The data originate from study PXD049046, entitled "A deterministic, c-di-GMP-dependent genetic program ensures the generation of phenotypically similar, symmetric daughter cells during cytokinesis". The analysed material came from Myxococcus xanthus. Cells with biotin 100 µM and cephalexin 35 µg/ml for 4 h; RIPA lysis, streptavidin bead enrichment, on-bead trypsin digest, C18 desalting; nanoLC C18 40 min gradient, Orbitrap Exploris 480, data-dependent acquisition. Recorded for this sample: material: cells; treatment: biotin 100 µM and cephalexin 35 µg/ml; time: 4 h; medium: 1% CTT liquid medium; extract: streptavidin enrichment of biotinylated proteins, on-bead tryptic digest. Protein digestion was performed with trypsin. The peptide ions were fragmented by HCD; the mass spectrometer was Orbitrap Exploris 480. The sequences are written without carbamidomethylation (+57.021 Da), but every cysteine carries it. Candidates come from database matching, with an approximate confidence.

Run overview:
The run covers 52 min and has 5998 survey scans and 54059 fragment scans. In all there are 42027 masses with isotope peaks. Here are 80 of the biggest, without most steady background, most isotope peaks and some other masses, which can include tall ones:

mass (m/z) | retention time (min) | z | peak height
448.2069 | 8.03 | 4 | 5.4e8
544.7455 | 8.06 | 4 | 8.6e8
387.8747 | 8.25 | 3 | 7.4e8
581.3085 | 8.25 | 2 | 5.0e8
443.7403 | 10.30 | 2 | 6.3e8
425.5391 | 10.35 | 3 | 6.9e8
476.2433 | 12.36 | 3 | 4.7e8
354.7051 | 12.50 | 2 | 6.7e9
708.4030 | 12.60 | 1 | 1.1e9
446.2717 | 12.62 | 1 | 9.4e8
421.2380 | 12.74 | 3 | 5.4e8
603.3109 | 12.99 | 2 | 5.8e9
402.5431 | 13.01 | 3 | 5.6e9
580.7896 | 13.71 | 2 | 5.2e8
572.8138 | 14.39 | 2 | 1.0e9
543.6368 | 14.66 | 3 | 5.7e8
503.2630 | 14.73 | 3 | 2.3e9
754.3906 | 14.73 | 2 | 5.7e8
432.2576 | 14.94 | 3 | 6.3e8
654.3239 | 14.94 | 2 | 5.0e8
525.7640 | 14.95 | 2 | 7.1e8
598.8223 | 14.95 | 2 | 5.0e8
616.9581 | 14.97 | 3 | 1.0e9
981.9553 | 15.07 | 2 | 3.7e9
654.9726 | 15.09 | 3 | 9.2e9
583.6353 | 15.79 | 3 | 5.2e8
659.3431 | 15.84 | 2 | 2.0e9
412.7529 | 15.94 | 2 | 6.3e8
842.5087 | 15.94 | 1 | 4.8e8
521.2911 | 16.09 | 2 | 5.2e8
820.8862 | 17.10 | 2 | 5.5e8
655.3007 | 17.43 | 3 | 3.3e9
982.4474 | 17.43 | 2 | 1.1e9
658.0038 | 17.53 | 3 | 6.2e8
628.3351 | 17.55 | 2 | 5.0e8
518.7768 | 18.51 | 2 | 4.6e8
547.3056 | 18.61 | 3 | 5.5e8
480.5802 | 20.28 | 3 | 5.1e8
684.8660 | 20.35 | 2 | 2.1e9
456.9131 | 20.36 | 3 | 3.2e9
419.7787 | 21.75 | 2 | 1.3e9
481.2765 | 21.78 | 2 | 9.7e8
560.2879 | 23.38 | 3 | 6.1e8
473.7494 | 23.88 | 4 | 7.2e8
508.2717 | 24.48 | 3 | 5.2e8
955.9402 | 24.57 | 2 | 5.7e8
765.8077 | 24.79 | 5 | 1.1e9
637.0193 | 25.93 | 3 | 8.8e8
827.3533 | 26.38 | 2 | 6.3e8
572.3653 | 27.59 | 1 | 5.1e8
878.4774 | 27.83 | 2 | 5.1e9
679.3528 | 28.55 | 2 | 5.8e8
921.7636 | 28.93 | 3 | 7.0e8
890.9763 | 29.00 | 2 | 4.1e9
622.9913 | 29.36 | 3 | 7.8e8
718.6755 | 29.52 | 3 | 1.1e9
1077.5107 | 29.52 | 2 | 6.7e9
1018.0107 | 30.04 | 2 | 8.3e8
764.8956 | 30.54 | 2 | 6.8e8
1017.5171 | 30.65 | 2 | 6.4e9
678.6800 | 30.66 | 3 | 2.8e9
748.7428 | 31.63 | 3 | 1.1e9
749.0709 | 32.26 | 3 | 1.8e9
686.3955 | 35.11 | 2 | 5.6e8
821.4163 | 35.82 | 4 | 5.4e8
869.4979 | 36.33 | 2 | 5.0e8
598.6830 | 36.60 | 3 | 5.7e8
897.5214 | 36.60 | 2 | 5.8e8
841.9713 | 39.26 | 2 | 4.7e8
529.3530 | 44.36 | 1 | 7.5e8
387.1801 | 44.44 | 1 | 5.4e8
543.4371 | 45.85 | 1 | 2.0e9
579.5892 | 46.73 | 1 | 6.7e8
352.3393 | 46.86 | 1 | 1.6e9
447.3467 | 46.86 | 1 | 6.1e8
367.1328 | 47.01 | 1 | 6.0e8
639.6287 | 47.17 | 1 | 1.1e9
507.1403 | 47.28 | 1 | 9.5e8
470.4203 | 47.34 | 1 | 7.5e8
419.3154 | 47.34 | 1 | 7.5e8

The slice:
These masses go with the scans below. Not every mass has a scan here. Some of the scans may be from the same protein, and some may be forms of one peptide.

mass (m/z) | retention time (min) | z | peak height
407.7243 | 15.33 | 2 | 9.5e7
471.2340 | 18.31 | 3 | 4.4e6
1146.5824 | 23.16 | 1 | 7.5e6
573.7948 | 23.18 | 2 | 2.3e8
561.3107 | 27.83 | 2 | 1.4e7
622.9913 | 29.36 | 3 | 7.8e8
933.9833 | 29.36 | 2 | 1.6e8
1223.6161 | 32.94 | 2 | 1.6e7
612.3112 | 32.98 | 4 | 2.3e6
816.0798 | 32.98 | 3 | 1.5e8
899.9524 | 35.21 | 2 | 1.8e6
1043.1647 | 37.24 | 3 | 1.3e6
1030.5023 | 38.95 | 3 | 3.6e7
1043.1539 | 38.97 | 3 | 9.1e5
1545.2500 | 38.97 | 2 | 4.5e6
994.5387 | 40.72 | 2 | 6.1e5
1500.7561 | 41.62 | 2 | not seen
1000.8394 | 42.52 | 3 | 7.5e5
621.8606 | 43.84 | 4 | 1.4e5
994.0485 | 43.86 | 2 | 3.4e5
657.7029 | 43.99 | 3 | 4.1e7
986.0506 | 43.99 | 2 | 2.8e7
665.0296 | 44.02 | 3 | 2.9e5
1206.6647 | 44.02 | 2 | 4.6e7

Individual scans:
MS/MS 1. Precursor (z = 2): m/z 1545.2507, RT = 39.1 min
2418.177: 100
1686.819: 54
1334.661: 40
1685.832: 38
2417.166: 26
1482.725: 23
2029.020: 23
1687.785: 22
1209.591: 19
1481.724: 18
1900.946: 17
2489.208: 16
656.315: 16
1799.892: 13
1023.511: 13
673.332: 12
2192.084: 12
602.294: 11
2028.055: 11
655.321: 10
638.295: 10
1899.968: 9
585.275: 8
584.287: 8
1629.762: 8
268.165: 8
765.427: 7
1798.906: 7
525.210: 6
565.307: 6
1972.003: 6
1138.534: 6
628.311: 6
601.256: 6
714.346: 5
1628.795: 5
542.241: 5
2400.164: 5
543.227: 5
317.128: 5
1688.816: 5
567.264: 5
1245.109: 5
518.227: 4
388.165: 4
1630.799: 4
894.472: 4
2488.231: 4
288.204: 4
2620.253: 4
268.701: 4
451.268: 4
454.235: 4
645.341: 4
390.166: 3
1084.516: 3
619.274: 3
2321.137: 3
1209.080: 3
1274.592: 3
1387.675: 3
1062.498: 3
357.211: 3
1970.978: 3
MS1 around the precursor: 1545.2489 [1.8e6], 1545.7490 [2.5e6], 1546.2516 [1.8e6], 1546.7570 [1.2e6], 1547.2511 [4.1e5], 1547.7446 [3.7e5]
Best hit: ATIANMAPEYGATIGFFPVDEESLNYLR
Chance of being right: 99%
Other contenders: none in contention
Fragment ions:
b3-H2O: 268.165
y2: 288.204
int(ANM): 317.128
b4: 357.211
int(ANMA): 388.165
int(PEY): 390.166
y3: 451.268
b5-NH3: 454.235
int(PEYGA): 518.227
y4: 565.307
b6-H2O: 584.287
b6-NH3: 585.275
b6: 602.294
int(PEYGAT): 619.274
a7: 645.341
b7-H2O: 655.321
b7-NH3: 656.315
b7: 673.332
y6: 765.427
y7: 894.472
y8: 1023.511
b10: 1062.498
y9: 1138.534
y21²⁺: 1209.080
b13-NH3: 1274.592
y11: 1334.661
b14-NH3: 1387.675
y12: 1481.724
y12 13C: 1482.725
y13: 1628.795
y14: 1685.832
y15: 1798.906
y16: 1899.968
y17: 1970.978
y21-NH3: 2400.164
y21: 2417.166
y22: 2488.231

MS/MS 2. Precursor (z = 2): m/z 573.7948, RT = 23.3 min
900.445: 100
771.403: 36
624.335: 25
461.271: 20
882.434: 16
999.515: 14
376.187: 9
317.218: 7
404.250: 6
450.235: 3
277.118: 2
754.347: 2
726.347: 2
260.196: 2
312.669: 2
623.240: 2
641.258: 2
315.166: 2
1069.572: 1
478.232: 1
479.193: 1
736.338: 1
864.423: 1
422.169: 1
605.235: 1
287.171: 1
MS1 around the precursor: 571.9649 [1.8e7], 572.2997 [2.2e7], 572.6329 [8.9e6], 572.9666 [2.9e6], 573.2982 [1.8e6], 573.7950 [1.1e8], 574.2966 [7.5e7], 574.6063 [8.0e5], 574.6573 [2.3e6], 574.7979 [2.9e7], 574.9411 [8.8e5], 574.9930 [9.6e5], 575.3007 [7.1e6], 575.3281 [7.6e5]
Best hit: FVEFYGSGLK
Chance of being right: 99%
Other contenders: none in contention
Fragment ions:
y2: 260.196
int(EF): 277.118
y6²⁺: 312.669
int(GSGL): 315.166
y3: 317.218
b3: 376.187
y4: 404.250
y5: 461.271
y6: 624.335
y7: 771.403
y8-H2O: 882.434
y8: 900.445
y9: 999.515

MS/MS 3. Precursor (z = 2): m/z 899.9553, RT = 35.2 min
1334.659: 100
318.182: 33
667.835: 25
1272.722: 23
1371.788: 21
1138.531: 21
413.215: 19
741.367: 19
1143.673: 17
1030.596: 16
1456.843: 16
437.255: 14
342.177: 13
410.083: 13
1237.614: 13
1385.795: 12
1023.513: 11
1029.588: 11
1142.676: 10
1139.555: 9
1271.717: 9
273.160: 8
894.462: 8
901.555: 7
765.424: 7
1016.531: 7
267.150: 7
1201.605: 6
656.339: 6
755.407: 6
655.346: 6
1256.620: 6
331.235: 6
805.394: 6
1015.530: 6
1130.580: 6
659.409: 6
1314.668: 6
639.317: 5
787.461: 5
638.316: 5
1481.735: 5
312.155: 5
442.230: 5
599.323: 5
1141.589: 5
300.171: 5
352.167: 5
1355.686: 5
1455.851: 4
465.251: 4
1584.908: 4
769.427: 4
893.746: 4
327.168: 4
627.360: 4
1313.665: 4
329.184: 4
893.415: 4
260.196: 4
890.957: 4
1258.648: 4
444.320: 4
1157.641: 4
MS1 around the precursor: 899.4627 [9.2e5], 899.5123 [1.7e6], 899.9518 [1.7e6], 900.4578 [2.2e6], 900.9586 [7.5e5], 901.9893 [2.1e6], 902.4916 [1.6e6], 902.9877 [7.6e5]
Compared with scan 1, this peptide measures about 1290.59 Da lighter. The peaks in common include scan 1's y6, y7, y8, y9, y11 and y12.
Best hit: IGFFPVDEESLNYLR
Chance of being right: 99%
Other contenders: none in contention
Fragment ions:
b3-H2O: 300.171
int(PVD): 312.155
b3: 318.182
int(GFF): 352.167
a4: 437.255
b4: 465.251
y11²⁺: 667.835
y12²⁺: 741.367
y6: 765.424
parent-H2O²⁺: 890.957
y7: 894.462
y8: 1023.513
y9: 1138.531
y10: 1237.614
y11: 1334.659
y12: 1481.735

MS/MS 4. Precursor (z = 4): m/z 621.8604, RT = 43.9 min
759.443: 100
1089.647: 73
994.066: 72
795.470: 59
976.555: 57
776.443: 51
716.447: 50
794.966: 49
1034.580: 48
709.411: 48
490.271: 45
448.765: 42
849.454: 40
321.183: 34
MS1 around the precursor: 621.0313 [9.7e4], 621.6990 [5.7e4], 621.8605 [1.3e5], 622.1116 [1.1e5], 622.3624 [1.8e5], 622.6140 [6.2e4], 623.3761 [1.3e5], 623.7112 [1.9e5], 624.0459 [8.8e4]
Best hit: LSGKLPAGATATDLVLTVTQMLRK
Chance of being right: 90%
Other contenders: none in contention
Fragment ions:
b10²⁺: 448.765
y13²⁺: 759.443
y6: 776.443
y14²⁺: 794.966
b9: 795.470
y8: 976.555
y9: 1089.647

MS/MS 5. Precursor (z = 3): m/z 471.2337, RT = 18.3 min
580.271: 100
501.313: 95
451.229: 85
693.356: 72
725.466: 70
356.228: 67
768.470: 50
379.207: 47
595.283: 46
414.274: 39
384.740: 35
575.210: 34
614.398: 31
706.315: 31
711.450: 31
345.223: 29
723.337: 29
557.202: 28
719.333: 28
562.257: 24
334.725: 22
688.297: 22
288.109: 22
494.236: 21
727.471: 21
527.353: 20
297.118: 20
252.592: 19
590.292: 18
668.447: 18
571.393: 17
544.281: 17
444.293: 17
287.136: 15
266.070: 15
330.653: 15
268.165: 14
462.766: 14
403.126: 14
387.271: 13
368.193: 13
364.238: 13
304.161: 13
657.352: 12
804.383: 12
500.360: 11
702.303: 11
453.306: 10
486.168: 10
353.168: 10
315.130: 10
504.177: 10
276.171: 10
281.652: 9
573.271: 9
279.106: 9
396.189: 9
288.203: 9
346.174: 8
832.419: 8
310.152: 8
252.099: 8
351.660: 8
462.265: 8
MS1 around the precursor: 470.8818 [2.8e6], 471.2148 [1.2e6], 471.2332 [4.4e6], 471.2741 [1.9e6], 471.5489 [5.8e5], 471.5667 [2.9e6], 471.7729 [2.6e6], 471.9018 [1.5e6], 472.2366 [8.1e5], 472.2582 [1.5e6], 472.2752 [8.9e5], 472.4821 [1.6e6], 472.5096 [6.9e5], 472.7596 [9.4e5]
Best hit: FKENAELEFER
Chance of being right: 99%
Other contenders: none in contention
Fragment ions:
b2: 276.171
y2-NH3: 287.136
int(ENA-H2O): 297.118
y2: 304.161
int(ENA): 315.130
b6-NH3²⁺: 351.660
y3: 451.229
y4-H2O: 562.257
b5-NH3: 573.271
y4: 580.271
b5: 590.292
y5: 693.356
b6-NH3: 702.303
b6: 719.333
y6-H2O: 804.383
b7: 832.419

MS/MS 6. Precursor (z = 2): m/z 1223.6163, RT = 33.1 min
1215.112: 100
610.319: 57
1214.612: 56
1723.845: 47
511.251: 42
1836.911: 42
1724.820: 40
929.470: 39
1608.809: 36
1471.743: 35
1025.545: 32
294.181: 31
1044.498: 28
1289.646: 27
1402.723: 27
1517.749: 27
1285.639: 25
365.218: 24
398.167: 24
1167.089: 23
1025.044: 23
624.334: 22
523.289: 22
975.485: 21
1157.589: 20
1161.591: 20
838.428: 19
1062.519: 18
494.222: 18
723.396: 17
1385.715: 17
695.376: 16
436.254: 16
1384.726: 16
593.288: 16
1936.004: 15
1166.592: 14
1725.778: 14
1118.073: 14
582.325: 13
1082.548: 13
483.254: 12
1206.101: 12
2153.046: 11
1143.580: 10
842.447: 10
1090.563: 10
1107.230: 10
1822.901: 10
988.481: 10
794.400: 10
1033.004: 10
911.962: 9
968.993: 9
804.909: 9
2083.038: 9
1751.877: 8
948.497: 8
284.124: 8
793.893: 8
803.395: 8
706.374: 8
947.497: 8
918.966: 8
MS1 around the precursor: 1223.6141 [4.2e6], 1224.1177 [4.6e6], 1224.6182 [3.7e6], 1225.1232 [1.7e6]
Best hit: NPADLVIDHSVQIDSFATSAAFK
Chance of being right: 99%
Other contenders: none in contention
Fragment ions:
int(PAD): 284.124
y2: 294.181
y3: 365.218
b4: 398.167
y4: 436.254
a5: 483.254
b5-NH3: 494.222
b5: 511.251
y5: 523.289
a6: 582.325
b6-NH3: 593.288
b6: 610.319
y6: 624.334
y7: 695.376
b7-NH3: 706.374
b7: 723.396
b15-H2O²⁺: 793.893
b15-H2O²⁺ 13C: 794.400
y15²⁺: 804.909
b8: 838.428
y8: 842.447
b17²⁺: 911.962
y17²⁺: 918.966
y9: 929.470
a9: 947.497
a9 13C: 948.497
b9: 975.485
y19²⁺: 1025.044
y19²⁺ 13C: 1025.545
b20-NH3²⁺: 1033.004
y10: 1044.498
b10: 1062.519
y20²⁺: 1082.548
y21²⁺: 1118.073
b11-H2O: 1143.580
y11: 1157.589
b11: 1161.591
y22²⁺: 1166.592
y22²⁺ 13C: 1167.089
parent-H2O²⁺: 1214.612
parent-NH3²⁺: 1215.112
y12: 1285.639
b12: 1289.646
y13: 1384.726
b13-NH3: 1385.715
b13: 1402.723
y14: 1471.743
b14: 1517.749
y15: 1608.809
y16: 1723.845
b16: 1751.877
b17: 1822.901
y17: 1836.911
y18: 1936.004
b21: 2153.046

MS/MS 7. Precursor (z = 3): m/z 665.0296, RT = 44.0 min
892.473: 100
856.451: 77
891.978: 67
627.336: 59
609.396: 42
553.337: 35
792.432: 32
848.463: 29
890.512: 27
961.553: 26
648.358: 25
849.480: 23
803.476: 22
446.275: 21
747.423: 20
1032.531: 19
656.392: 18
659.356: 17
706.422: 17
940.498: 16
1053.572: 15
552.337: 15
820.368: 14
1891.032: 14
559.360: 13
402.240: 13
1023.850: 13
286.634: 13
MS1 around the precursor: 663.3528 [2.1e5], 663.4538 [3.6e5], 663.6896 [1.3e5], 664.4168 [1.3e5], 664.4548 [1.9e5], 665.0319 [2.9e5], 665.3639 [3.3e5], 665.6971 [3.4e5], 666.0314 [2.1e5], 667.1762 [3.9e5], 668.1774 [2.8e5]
Best hit: LPAGATATDLVLTVTQMLR with a sodium ion in place of a proton (+21.982 Da) (unlocalised)
Chance of being right: 90%
Other contenders: none in contention
Fragment ions:
y18³⁺: 627.336
y5: 648.358
parent-NH3³⁺: 659.356
y6: 747.423
y14²⁺: 792.432
b9: 820.368
y7: 848.463
y16²⁺: 856.451
y17²⁺: 891.978
y17²⁺ 13C: 892.473
y18²⁺: 940.498
y8: 961.553
b11: 1032.531

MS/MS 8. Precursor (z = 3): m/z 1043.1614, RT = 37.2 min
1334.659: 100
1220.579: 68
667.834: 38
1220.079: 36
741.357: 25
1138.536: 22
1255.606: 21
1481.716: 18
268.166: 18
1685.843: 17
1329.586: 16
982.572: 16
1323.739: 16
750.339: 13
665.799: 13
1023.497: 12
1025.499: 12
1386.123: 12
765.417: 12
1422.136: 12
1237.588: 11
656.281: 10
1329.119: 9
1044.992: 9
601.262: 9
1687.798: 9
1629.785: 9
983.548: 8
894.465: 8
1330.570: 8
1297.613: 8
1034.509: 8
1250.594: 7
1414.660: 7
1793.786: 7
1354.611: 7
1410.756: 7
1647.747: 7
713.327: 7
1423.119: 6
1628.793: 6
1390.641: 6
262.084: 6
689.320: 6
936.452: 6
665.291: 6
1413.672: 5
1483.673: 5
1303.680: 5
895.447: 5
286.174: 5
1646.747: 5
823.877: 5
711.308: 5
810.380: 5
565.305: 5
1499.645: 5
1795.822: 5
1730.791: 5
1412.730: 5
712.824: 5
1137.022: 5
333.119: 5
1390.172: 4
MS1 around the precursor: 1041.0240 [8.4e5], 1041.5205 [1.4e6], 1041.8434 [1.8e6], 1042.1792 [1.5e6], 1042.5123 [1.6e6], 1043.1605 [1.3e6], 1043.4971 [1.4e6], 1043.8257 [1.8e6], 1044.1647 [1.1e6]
Relative to scan 1, the neutral mass is about 37.98 Da heavier. Shared peaks include scan 1's y6, y7, y8, y9, y11, y12, y13 and y14.
Best hit: ATIANM[+15.9949]APEYGATIGFFPVDEESLNYLR, carrying a sodium ion in place of a proton (+21.982 Da) at an undetermined site
Chance of being right: 90%
Other contenders: none in contention
Fragment ions:
int(NM[+15.9949]): 262.084
b3-H2O: 268.166
b3: 286.174
int(ANM[+15.9949]): 333.119
y4: 565.305
b6-NH3: 601.262
y11²⁺: 667.834
b7: 689.320
y12²⁺: 741.357
y6: 765.417
y7: 894.465
y8: 1023.497
y9: 1138.536
y21²⁺: 1220.079
y10-NH3: 1220.579
y10: 1237.588
y22²⁺: 1255.606
y23²⁺: 1329.119
b13: 1329.586
y11: 1334.659
y24²⁺: 1386.123
y12: 1481.716
y13: 1628.793
y13 13C: 1629.785
b16: 1646.747
b16 13C: 1647.747
y14: 1685.843
b17: 1793.786

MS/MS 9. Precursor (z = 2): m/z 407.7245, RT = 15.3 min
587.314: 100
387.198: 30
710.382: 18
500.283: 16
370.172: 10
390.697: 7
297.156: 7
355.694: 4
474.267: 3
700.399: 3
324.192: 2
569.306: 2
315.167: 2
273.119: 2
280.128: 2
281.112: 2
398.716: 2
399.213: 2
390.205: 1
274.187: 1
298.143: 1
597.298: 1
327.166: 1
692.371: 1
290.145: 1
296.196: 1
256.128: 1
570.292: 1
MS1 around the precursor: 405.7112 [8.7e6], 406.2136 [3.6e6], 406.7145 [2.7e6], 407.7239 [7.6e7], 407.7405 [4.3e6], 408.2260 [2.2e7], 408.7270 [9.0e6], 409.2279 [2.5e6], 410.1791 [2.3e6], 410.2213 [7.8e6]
Best hit: NLSLPDR
Chance of being right: 99%
Other contenders: none in contention
Fragment ions:
y2-NH3: 273.119
y2: 290.145
b3-H2O: 297.156
b3-NH3: 298.143
b3: 315.167
y3-NH3: 370.172
y3: 387.198
parent-H2O²⁺: 398.716
parent-NH3²⁺: 399.213
y4: 500.283
y5-H2O: 569.306
y5-NH3: 570.292
y5: 587.314
y6: 700.399

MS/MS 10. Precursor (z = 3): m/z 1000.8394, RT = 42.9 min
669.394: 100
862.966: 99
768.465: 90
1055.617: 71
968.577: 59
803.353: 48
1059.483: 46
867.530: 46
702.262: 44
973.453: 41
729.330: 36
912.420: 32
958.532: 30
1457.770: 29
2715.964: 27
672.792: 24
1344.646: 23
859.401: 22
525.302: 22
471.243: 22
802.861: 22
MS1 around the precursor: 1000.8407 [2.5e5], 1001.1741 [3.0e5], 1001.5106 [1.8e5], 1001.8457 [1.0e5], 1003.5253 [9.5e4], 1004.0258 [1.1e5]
Best hit: RDDAEDPIFSDTLELDLSTVVPSLAGPK
Chance of being right: 45%
Other contenders: RDDAEDPLFSDTLELDLSTVVPSLAGPK [45%]
The I/L forms fit the peaks equally well.
Fragment ions, taking the likeliest candidate:
int(LELD): 471.243
y7: 669.394
b12-H2O²⁺: 672.792
b6: 702.262
b13-H2O²⁺: 729.330
y8: 768.465
b14²⁺: 802.861
b15²⁺: 859.401
y9: 867.530
b8: 912.420
y10: 968.577
b17²⁺: 973.453
y11: 1055.617
b9: 1059.483

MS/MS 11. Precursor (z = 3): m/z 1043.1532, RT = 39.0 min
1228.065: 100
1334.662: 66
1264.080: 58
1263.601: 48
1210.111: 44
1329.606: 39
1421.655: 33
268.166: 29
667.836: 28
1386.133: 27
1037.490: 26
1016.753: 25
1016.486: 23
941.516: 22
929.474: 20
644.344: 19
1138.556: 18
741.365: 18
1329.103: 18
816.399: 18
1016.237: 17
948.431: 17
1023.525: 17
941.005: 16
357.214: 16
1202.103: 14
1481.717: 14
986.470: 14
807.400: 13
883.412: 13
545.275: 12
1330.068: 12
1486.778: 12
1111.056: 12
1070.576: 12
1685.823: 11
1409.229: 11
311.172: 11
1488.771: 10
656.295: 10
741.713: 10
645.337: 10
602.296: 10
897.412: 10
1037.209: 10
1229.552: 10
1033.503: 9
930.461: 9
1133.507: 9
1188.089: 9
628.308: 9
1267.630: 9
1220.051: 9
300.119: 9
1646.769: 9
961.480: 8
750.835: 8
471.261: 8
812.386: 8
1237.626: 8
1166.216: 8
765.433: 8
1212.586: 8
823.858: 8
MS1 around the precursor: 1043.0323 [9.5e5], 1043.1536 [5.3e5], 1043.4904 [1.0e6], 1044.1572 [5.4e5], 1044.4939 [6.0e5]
Best hit: ATIANMAPEYGATIGFFPVDEESLNYLR with a potassium ion in place of a proton (+37.956 Da) (unlocalised)
Chance of being right: 40%
Other contenders: none in contention
Fragment ions:
b3-H2O: 268.166
b4: 357.214
b5: 471.261
b6: 602.296
b7-NH3: 656.295
y11²⁺: 667.836
y12²⁺: 741.365
y6: 765.433
y8: 1023.525
parent-NH3³⁺: 1037.490
y9: 1138.556
y21²⁺: 1228.065
y10: 1237.626
y22²⁺: 1263.601
y23²⁺: 1329.103
y23²⁺ 13C: 1329.606
y11: 1334.662
y24²⁺: 1386.133
y25²⁺: 1421.655
y12: 1481.717
y14: 1685.823

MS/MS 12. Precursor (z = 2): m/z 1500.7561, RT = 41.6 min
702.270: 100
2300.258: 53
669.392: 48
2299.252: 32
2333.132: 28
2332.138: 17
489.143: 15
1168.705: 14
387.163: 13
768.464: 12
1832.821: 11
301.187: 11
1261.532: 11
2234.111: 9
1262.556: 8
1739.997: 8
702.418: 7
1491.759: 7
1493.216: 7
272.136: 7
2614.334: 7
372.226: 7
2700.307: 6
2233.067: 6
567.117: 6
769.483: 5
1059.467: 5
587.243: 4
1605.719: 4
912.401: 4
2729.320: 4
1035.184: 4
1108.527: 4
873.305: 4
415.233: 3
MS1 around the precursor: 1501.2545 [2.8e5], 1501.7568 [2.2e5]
Best hit: RDDAEDPIFSDTLELDLSTVVPSLAGPK
Chance of being right: 45%
Other contenders: RDDAEDPLFSDTLELDLSTVVPSLAGPK [45%]
The I/L forms fit the peaks equally well.
Fragment ions, taking the likeliest candidate:
b2: 272.136
y3: 301.187
y4: 372.226
b3: 387.163
b5: 587.243
y7: 669.392
b6: 702.270
y8: 768.464
b8: 912.401
b9: 1059.467
b20-NH3²⁺: 1108.527
y12: 1168.705
b11: 1261.532
parent-H2O²⁺: 1491.759
y17: 1739.997
b16: 1832.821
b20: 2233.067
y22: 2299.252
y22 13C: 2300.258
b21: 2332.138
b21 13C: 2333.132
y25: 2614.334
b25: 2700.307

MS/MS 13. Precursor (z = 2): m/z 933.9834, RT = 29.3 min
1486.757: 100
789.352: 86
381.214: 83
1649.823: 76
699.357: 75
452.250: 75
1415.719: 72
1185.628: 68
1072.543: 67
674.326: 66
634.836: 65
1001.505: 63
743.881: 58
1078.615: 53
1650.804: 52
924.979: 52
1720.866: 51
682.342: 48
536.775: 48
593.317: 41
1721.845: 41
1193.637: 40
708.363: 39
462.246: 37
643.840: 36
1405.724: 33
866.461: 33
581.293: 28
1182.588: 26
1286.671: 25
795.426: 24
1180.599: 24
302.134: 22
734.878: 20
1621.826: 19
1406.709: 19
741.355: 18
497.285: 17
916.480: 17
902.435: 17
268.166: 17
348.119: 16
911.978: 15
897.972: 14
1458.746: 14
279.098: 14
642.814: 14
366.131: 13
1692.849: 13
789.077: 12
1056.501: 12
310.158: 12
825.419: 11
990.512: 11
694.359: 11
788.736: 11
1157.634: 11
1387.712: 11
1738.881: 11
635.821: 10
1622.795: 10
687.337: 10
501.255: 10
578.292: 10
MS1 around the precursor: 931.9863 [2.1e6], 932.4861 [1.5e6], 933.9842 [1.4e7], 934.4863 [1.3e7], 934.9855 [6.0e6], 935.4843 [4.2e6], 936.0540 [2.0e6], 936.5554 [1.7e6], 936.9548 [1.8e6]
Best hit: FTGRPDDLVALTEAYAK
Chance of being right: 99%
Other contenders: none in contention
Fragment ions:
int(TEA): 302.134
y3: 381.214
y4: 452.250
b4: 462.246
b9²⁺: 501.255
b10²⁺: 536.775
y5: 581.293
b11²⁺: 593.317
b12-H2O²⁺: 634.836
b12²⁺: 643.840
b6: 674.326
y6: 682.342
y13-H2O²⁺: 694.359
b13-H2O²⁺: 699.357
b13²⁺: 708.363
b14-H2O²⁺: 734.878
b14²⁺: 743.881
b7: 789.352
y7: 795.426
b15²⁺: 825.419
y8: 866.461
b8: 902.435
parent-H2O²⁺: 924.979
b9: 1001.505
b10: 1072.543
y10: 1078.615
a11: 1157.634
b11: 1185.628
y11: 1193.637
b12: 1286.671
y13-H2O: 1387.712
y13: 1405.724
b13: 1415.719
b14: 1486.757
a15: 1621.826
b15: 1649.823
a16: 1692.849
b16: 1720.866

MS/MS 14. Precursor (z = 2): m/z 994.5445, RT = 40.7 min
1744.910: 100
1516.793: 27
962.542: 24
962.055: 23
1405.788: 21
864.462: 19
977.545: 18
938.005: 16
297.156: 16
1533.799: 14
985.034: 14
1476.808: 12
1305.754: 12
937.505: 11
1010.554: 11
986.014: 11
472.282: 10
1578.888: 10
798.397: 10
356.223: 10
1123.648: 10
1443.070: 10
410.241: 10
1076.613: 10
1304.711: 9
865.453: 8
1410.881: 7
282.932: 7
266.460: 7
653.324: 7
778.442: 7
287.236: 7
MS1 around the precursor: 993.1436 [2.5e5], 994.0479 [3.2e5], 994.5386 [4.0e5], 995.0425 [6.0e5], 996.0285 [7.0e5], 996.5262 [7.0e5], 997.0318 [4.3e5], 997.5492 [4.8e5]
Best hit: LPAGATATDLVLTVTQM[+15.9949]LR with an M+1 precursor
Chance of being right: 99%
Other contenders: none in contention
Fragment ions:
int(PAGA): 297.156
b5: 410.241
b9: 798.397
y7: 864.462
y18²⁺: 937.505
y18²⁺ 13C: 938.005
parent-CH4SO²⁺: 962.055
y8: 977.545
parent-H2O²⁺: 985.034
b11: 1010.554
y9: 1076.613
b12: 1123.648
y11: 1304.711
b14-H2O: 1305.754
y12: 1405.788
y13: 1476.808

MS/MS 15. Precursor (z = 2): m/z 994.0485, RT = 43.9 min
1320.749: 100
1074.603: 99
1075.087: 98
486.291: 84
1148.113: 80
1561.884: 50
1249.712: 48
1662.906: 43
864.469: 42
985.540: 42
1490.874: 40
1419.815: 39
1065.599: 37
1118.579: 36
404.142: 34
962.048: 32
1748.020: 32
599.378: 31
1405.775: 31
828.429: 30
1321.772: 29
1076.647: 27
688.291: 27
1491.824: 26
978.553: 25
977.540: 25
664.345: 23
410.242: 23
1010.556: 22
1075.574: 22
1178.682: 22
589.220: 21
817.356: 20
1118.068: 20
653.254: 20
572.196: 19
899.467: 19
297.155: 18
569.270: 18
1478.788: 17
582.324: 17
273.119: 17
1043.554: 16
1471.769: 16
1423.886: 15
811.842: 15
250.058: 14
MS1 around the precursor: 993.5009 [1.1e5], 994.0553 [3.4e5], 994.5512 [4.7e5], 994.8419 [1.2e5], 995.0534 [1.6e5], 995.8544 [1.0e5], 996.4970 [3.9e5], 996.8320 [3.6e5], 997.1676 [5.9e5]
Best hit: LPAGATATDLVLTVTQM[+15.9949]LR
Chance of being right: 90%
Other contenders: none in contention
Fragment ions:
b5: 410.242
b7: 582.324
y5: 664.345
y7: 864.469
parent-CH4SO²⁺: 962.048
y8: 977.540
parent-NH3²⁺: 985.540
b11: 1010.556
y12: 1405.775
Apparently also in the isolation window: GQSSNDVFPTAMSVAAVAAITEHVLPELK [z=3] - b3 273.119, y4 486.291, b6 589.220, y5 599.378, b7 688.291, y9 1065.599, y10 1178.682, y11 1249.712, y12 1320.749, y13 1419.815

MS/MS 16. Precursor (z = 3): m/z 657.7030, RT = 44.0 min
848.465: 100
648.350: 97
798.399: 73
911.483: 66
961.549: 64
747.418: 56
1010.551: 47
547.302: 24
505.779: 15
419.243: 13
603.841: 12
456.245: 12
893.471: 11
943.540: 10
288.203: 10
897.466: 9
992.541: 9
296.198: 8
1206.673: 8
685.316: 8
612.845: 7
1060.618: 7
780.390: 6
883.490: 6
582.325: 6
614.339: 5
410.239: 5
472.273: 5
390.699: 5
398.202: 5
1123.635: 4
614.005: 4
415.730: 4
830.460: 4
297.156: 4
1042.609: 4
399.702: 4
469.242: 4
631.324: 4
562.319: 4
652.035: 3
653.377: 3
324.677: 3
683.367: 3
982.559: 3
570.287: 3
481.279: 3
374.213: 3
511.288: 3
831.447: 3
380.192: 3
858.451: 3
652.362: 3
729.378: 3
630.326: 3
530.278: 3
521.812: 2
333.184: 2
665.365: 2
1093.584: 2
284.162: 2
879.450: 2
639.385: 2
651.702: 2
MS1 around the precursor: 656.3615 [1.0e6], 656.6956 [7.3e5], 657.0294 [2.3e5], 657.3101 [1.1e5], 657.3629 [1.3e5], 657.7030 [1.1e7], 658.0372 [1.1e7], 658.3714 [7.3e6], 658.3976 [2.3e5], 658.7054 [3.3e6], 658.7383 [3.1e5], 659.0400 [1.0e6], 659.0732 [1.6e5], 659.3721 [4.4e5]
Compared with scan 15, the neutral mass is about 16.00 Da lighter. Shared peaks include that scan's b5, b7 and b11. Shifted by that mass: that scan's y5 to 648.350, y7 to 848.465, y8 to 961.549.
Best hit: LPAGATATDLVLTVTQMLR
Chance of being right: 99%
Other contenders: none in contention
Fragment ions:
y2: 288.203
int(PAGA): 297.156
y5²⁺: 324.677
y6²⁺: 374.213
int(PAGAT): 398.202
b5: 410.239
y7-H2O²⁺: 415.730
y3: 419.243
int(PAGATA): 469.242
y8-H2O²⁺: 472.273
y8²⁺: 481.279
b6: 511.288
y9-H2O²⁺: 521.812
y4-NH3: 530.278
y4: 547.302
b7: 582.325
y5-NH3: 631.324
y5: 648.350
parent-H2O³⁺: 651.702
parent-H2O³⁺ 13C: 652.035
b8-H2O: 665.365
b8: 683.367
y6: 747.418
b9-H2O: 780.390
b9: 798.399
y7-H2O: 830.460
y7-NH3: 831.447
y7: 848.465
a10: 883.490
b10-H2O: 893.471
b10: 911.483
y8-H2O: 943.540
y8: 961.549
a11: 982.559
b11-H2O: 992.541
b11: 1010.551
y9-H2O: 1042.609
y9: 1060.618
b12: 1123.635
b13-H2O: 1206.673

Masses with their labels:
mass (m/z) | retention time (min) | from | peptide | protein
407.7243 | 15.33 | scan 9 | NLSLPDR | acnA
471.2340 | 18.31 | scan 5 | FKENAELEFER | acnA
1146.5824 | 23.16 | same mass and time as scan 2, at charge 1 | FVEFYGSGLK | acnA
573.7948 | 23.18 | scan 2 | FVEFYGSGLK | acnA
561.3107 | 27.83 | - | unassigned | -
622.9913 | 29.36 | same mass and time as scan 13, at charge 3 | FTGRPDDLVALTEAYAK | acnA
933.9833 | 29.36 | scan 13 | FTGRPDDLVALTEAYAK | acnA
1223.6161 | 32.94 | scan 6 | NPADLVIDHSVQIDSFATSAAFK | acnA
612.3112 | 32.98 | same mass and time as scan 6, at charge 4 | NPADLVIDHSVQIDSFATSAAFK | acnA
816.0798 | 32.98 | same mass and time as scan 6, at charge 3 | NPADLVIDHSVQIDSFATSAAFK | acnA
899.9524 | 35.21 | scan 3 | IGFFPVDEESLNYLR | acnA
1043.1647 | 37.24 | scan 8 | ATIANM[+15.9949]APEYGATIGFFPVDEESLNYLR + a sodium ion in place of a proton (+21.982 Da) (site open) | acnA
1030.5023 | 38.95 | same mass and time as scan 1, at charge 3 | ATIANMAPEYGATIGFFPVDEESLNYLR | acnA
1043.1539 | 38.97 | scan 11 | ATIANMAPEYGATIGFFPVDEESLNYLR with a potassium ion in place of a proton (+37.956 Da); the site is not settled (only a guess) | acnA, if the peptide is right
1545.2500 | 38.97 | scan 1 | ATIANMAPEYGATIGFFPVDEESLNYLR | acnA
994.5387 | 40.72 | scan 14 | LPAGATATDLVLTVTQM[+15.9949]LR with an M+1 precursor | acnA
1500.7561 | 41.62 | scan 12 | RDDAEDPIFSDTLELDLSTVVPSLAGPK (I or L uncertain) | acnA
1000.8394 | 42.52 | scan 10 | RDDAEDPIFSDTLELDLSTVVPSLAGPK (I or L uncertain) | acnA
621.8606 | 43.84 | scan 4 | LSGKLPAGATATDLVLTVTQMLRK | acnA
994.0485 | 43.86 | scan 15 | LPAGATATDLVLTVTQM[+15.9949]LR | acnA
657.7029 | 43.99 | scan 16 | LPAGATATDLVLTVTQMLR | acnA
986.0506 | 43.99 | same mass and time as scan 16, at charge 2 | LPAGATATDLVLTVTQMLR | acnA
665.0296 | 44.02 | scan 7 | LPAGATATDLVLTVTQMLR plus a sodium ion in place of a proton (+21.982 Da), site not determined | acnA
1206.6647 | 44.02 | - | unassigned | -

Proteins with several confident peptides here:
- Scans 1, 2, 3, 4, 5, 6, 7, 8, 9, 10, 12, 13, 14, 15 and 16: 10 peptides of Aconitate hydratase (acnA, Q1DCK3). These scans cover residues 119-150, 248-271, 278-339 and 346-373 of its 909 residues. Scan 11 may belong here too.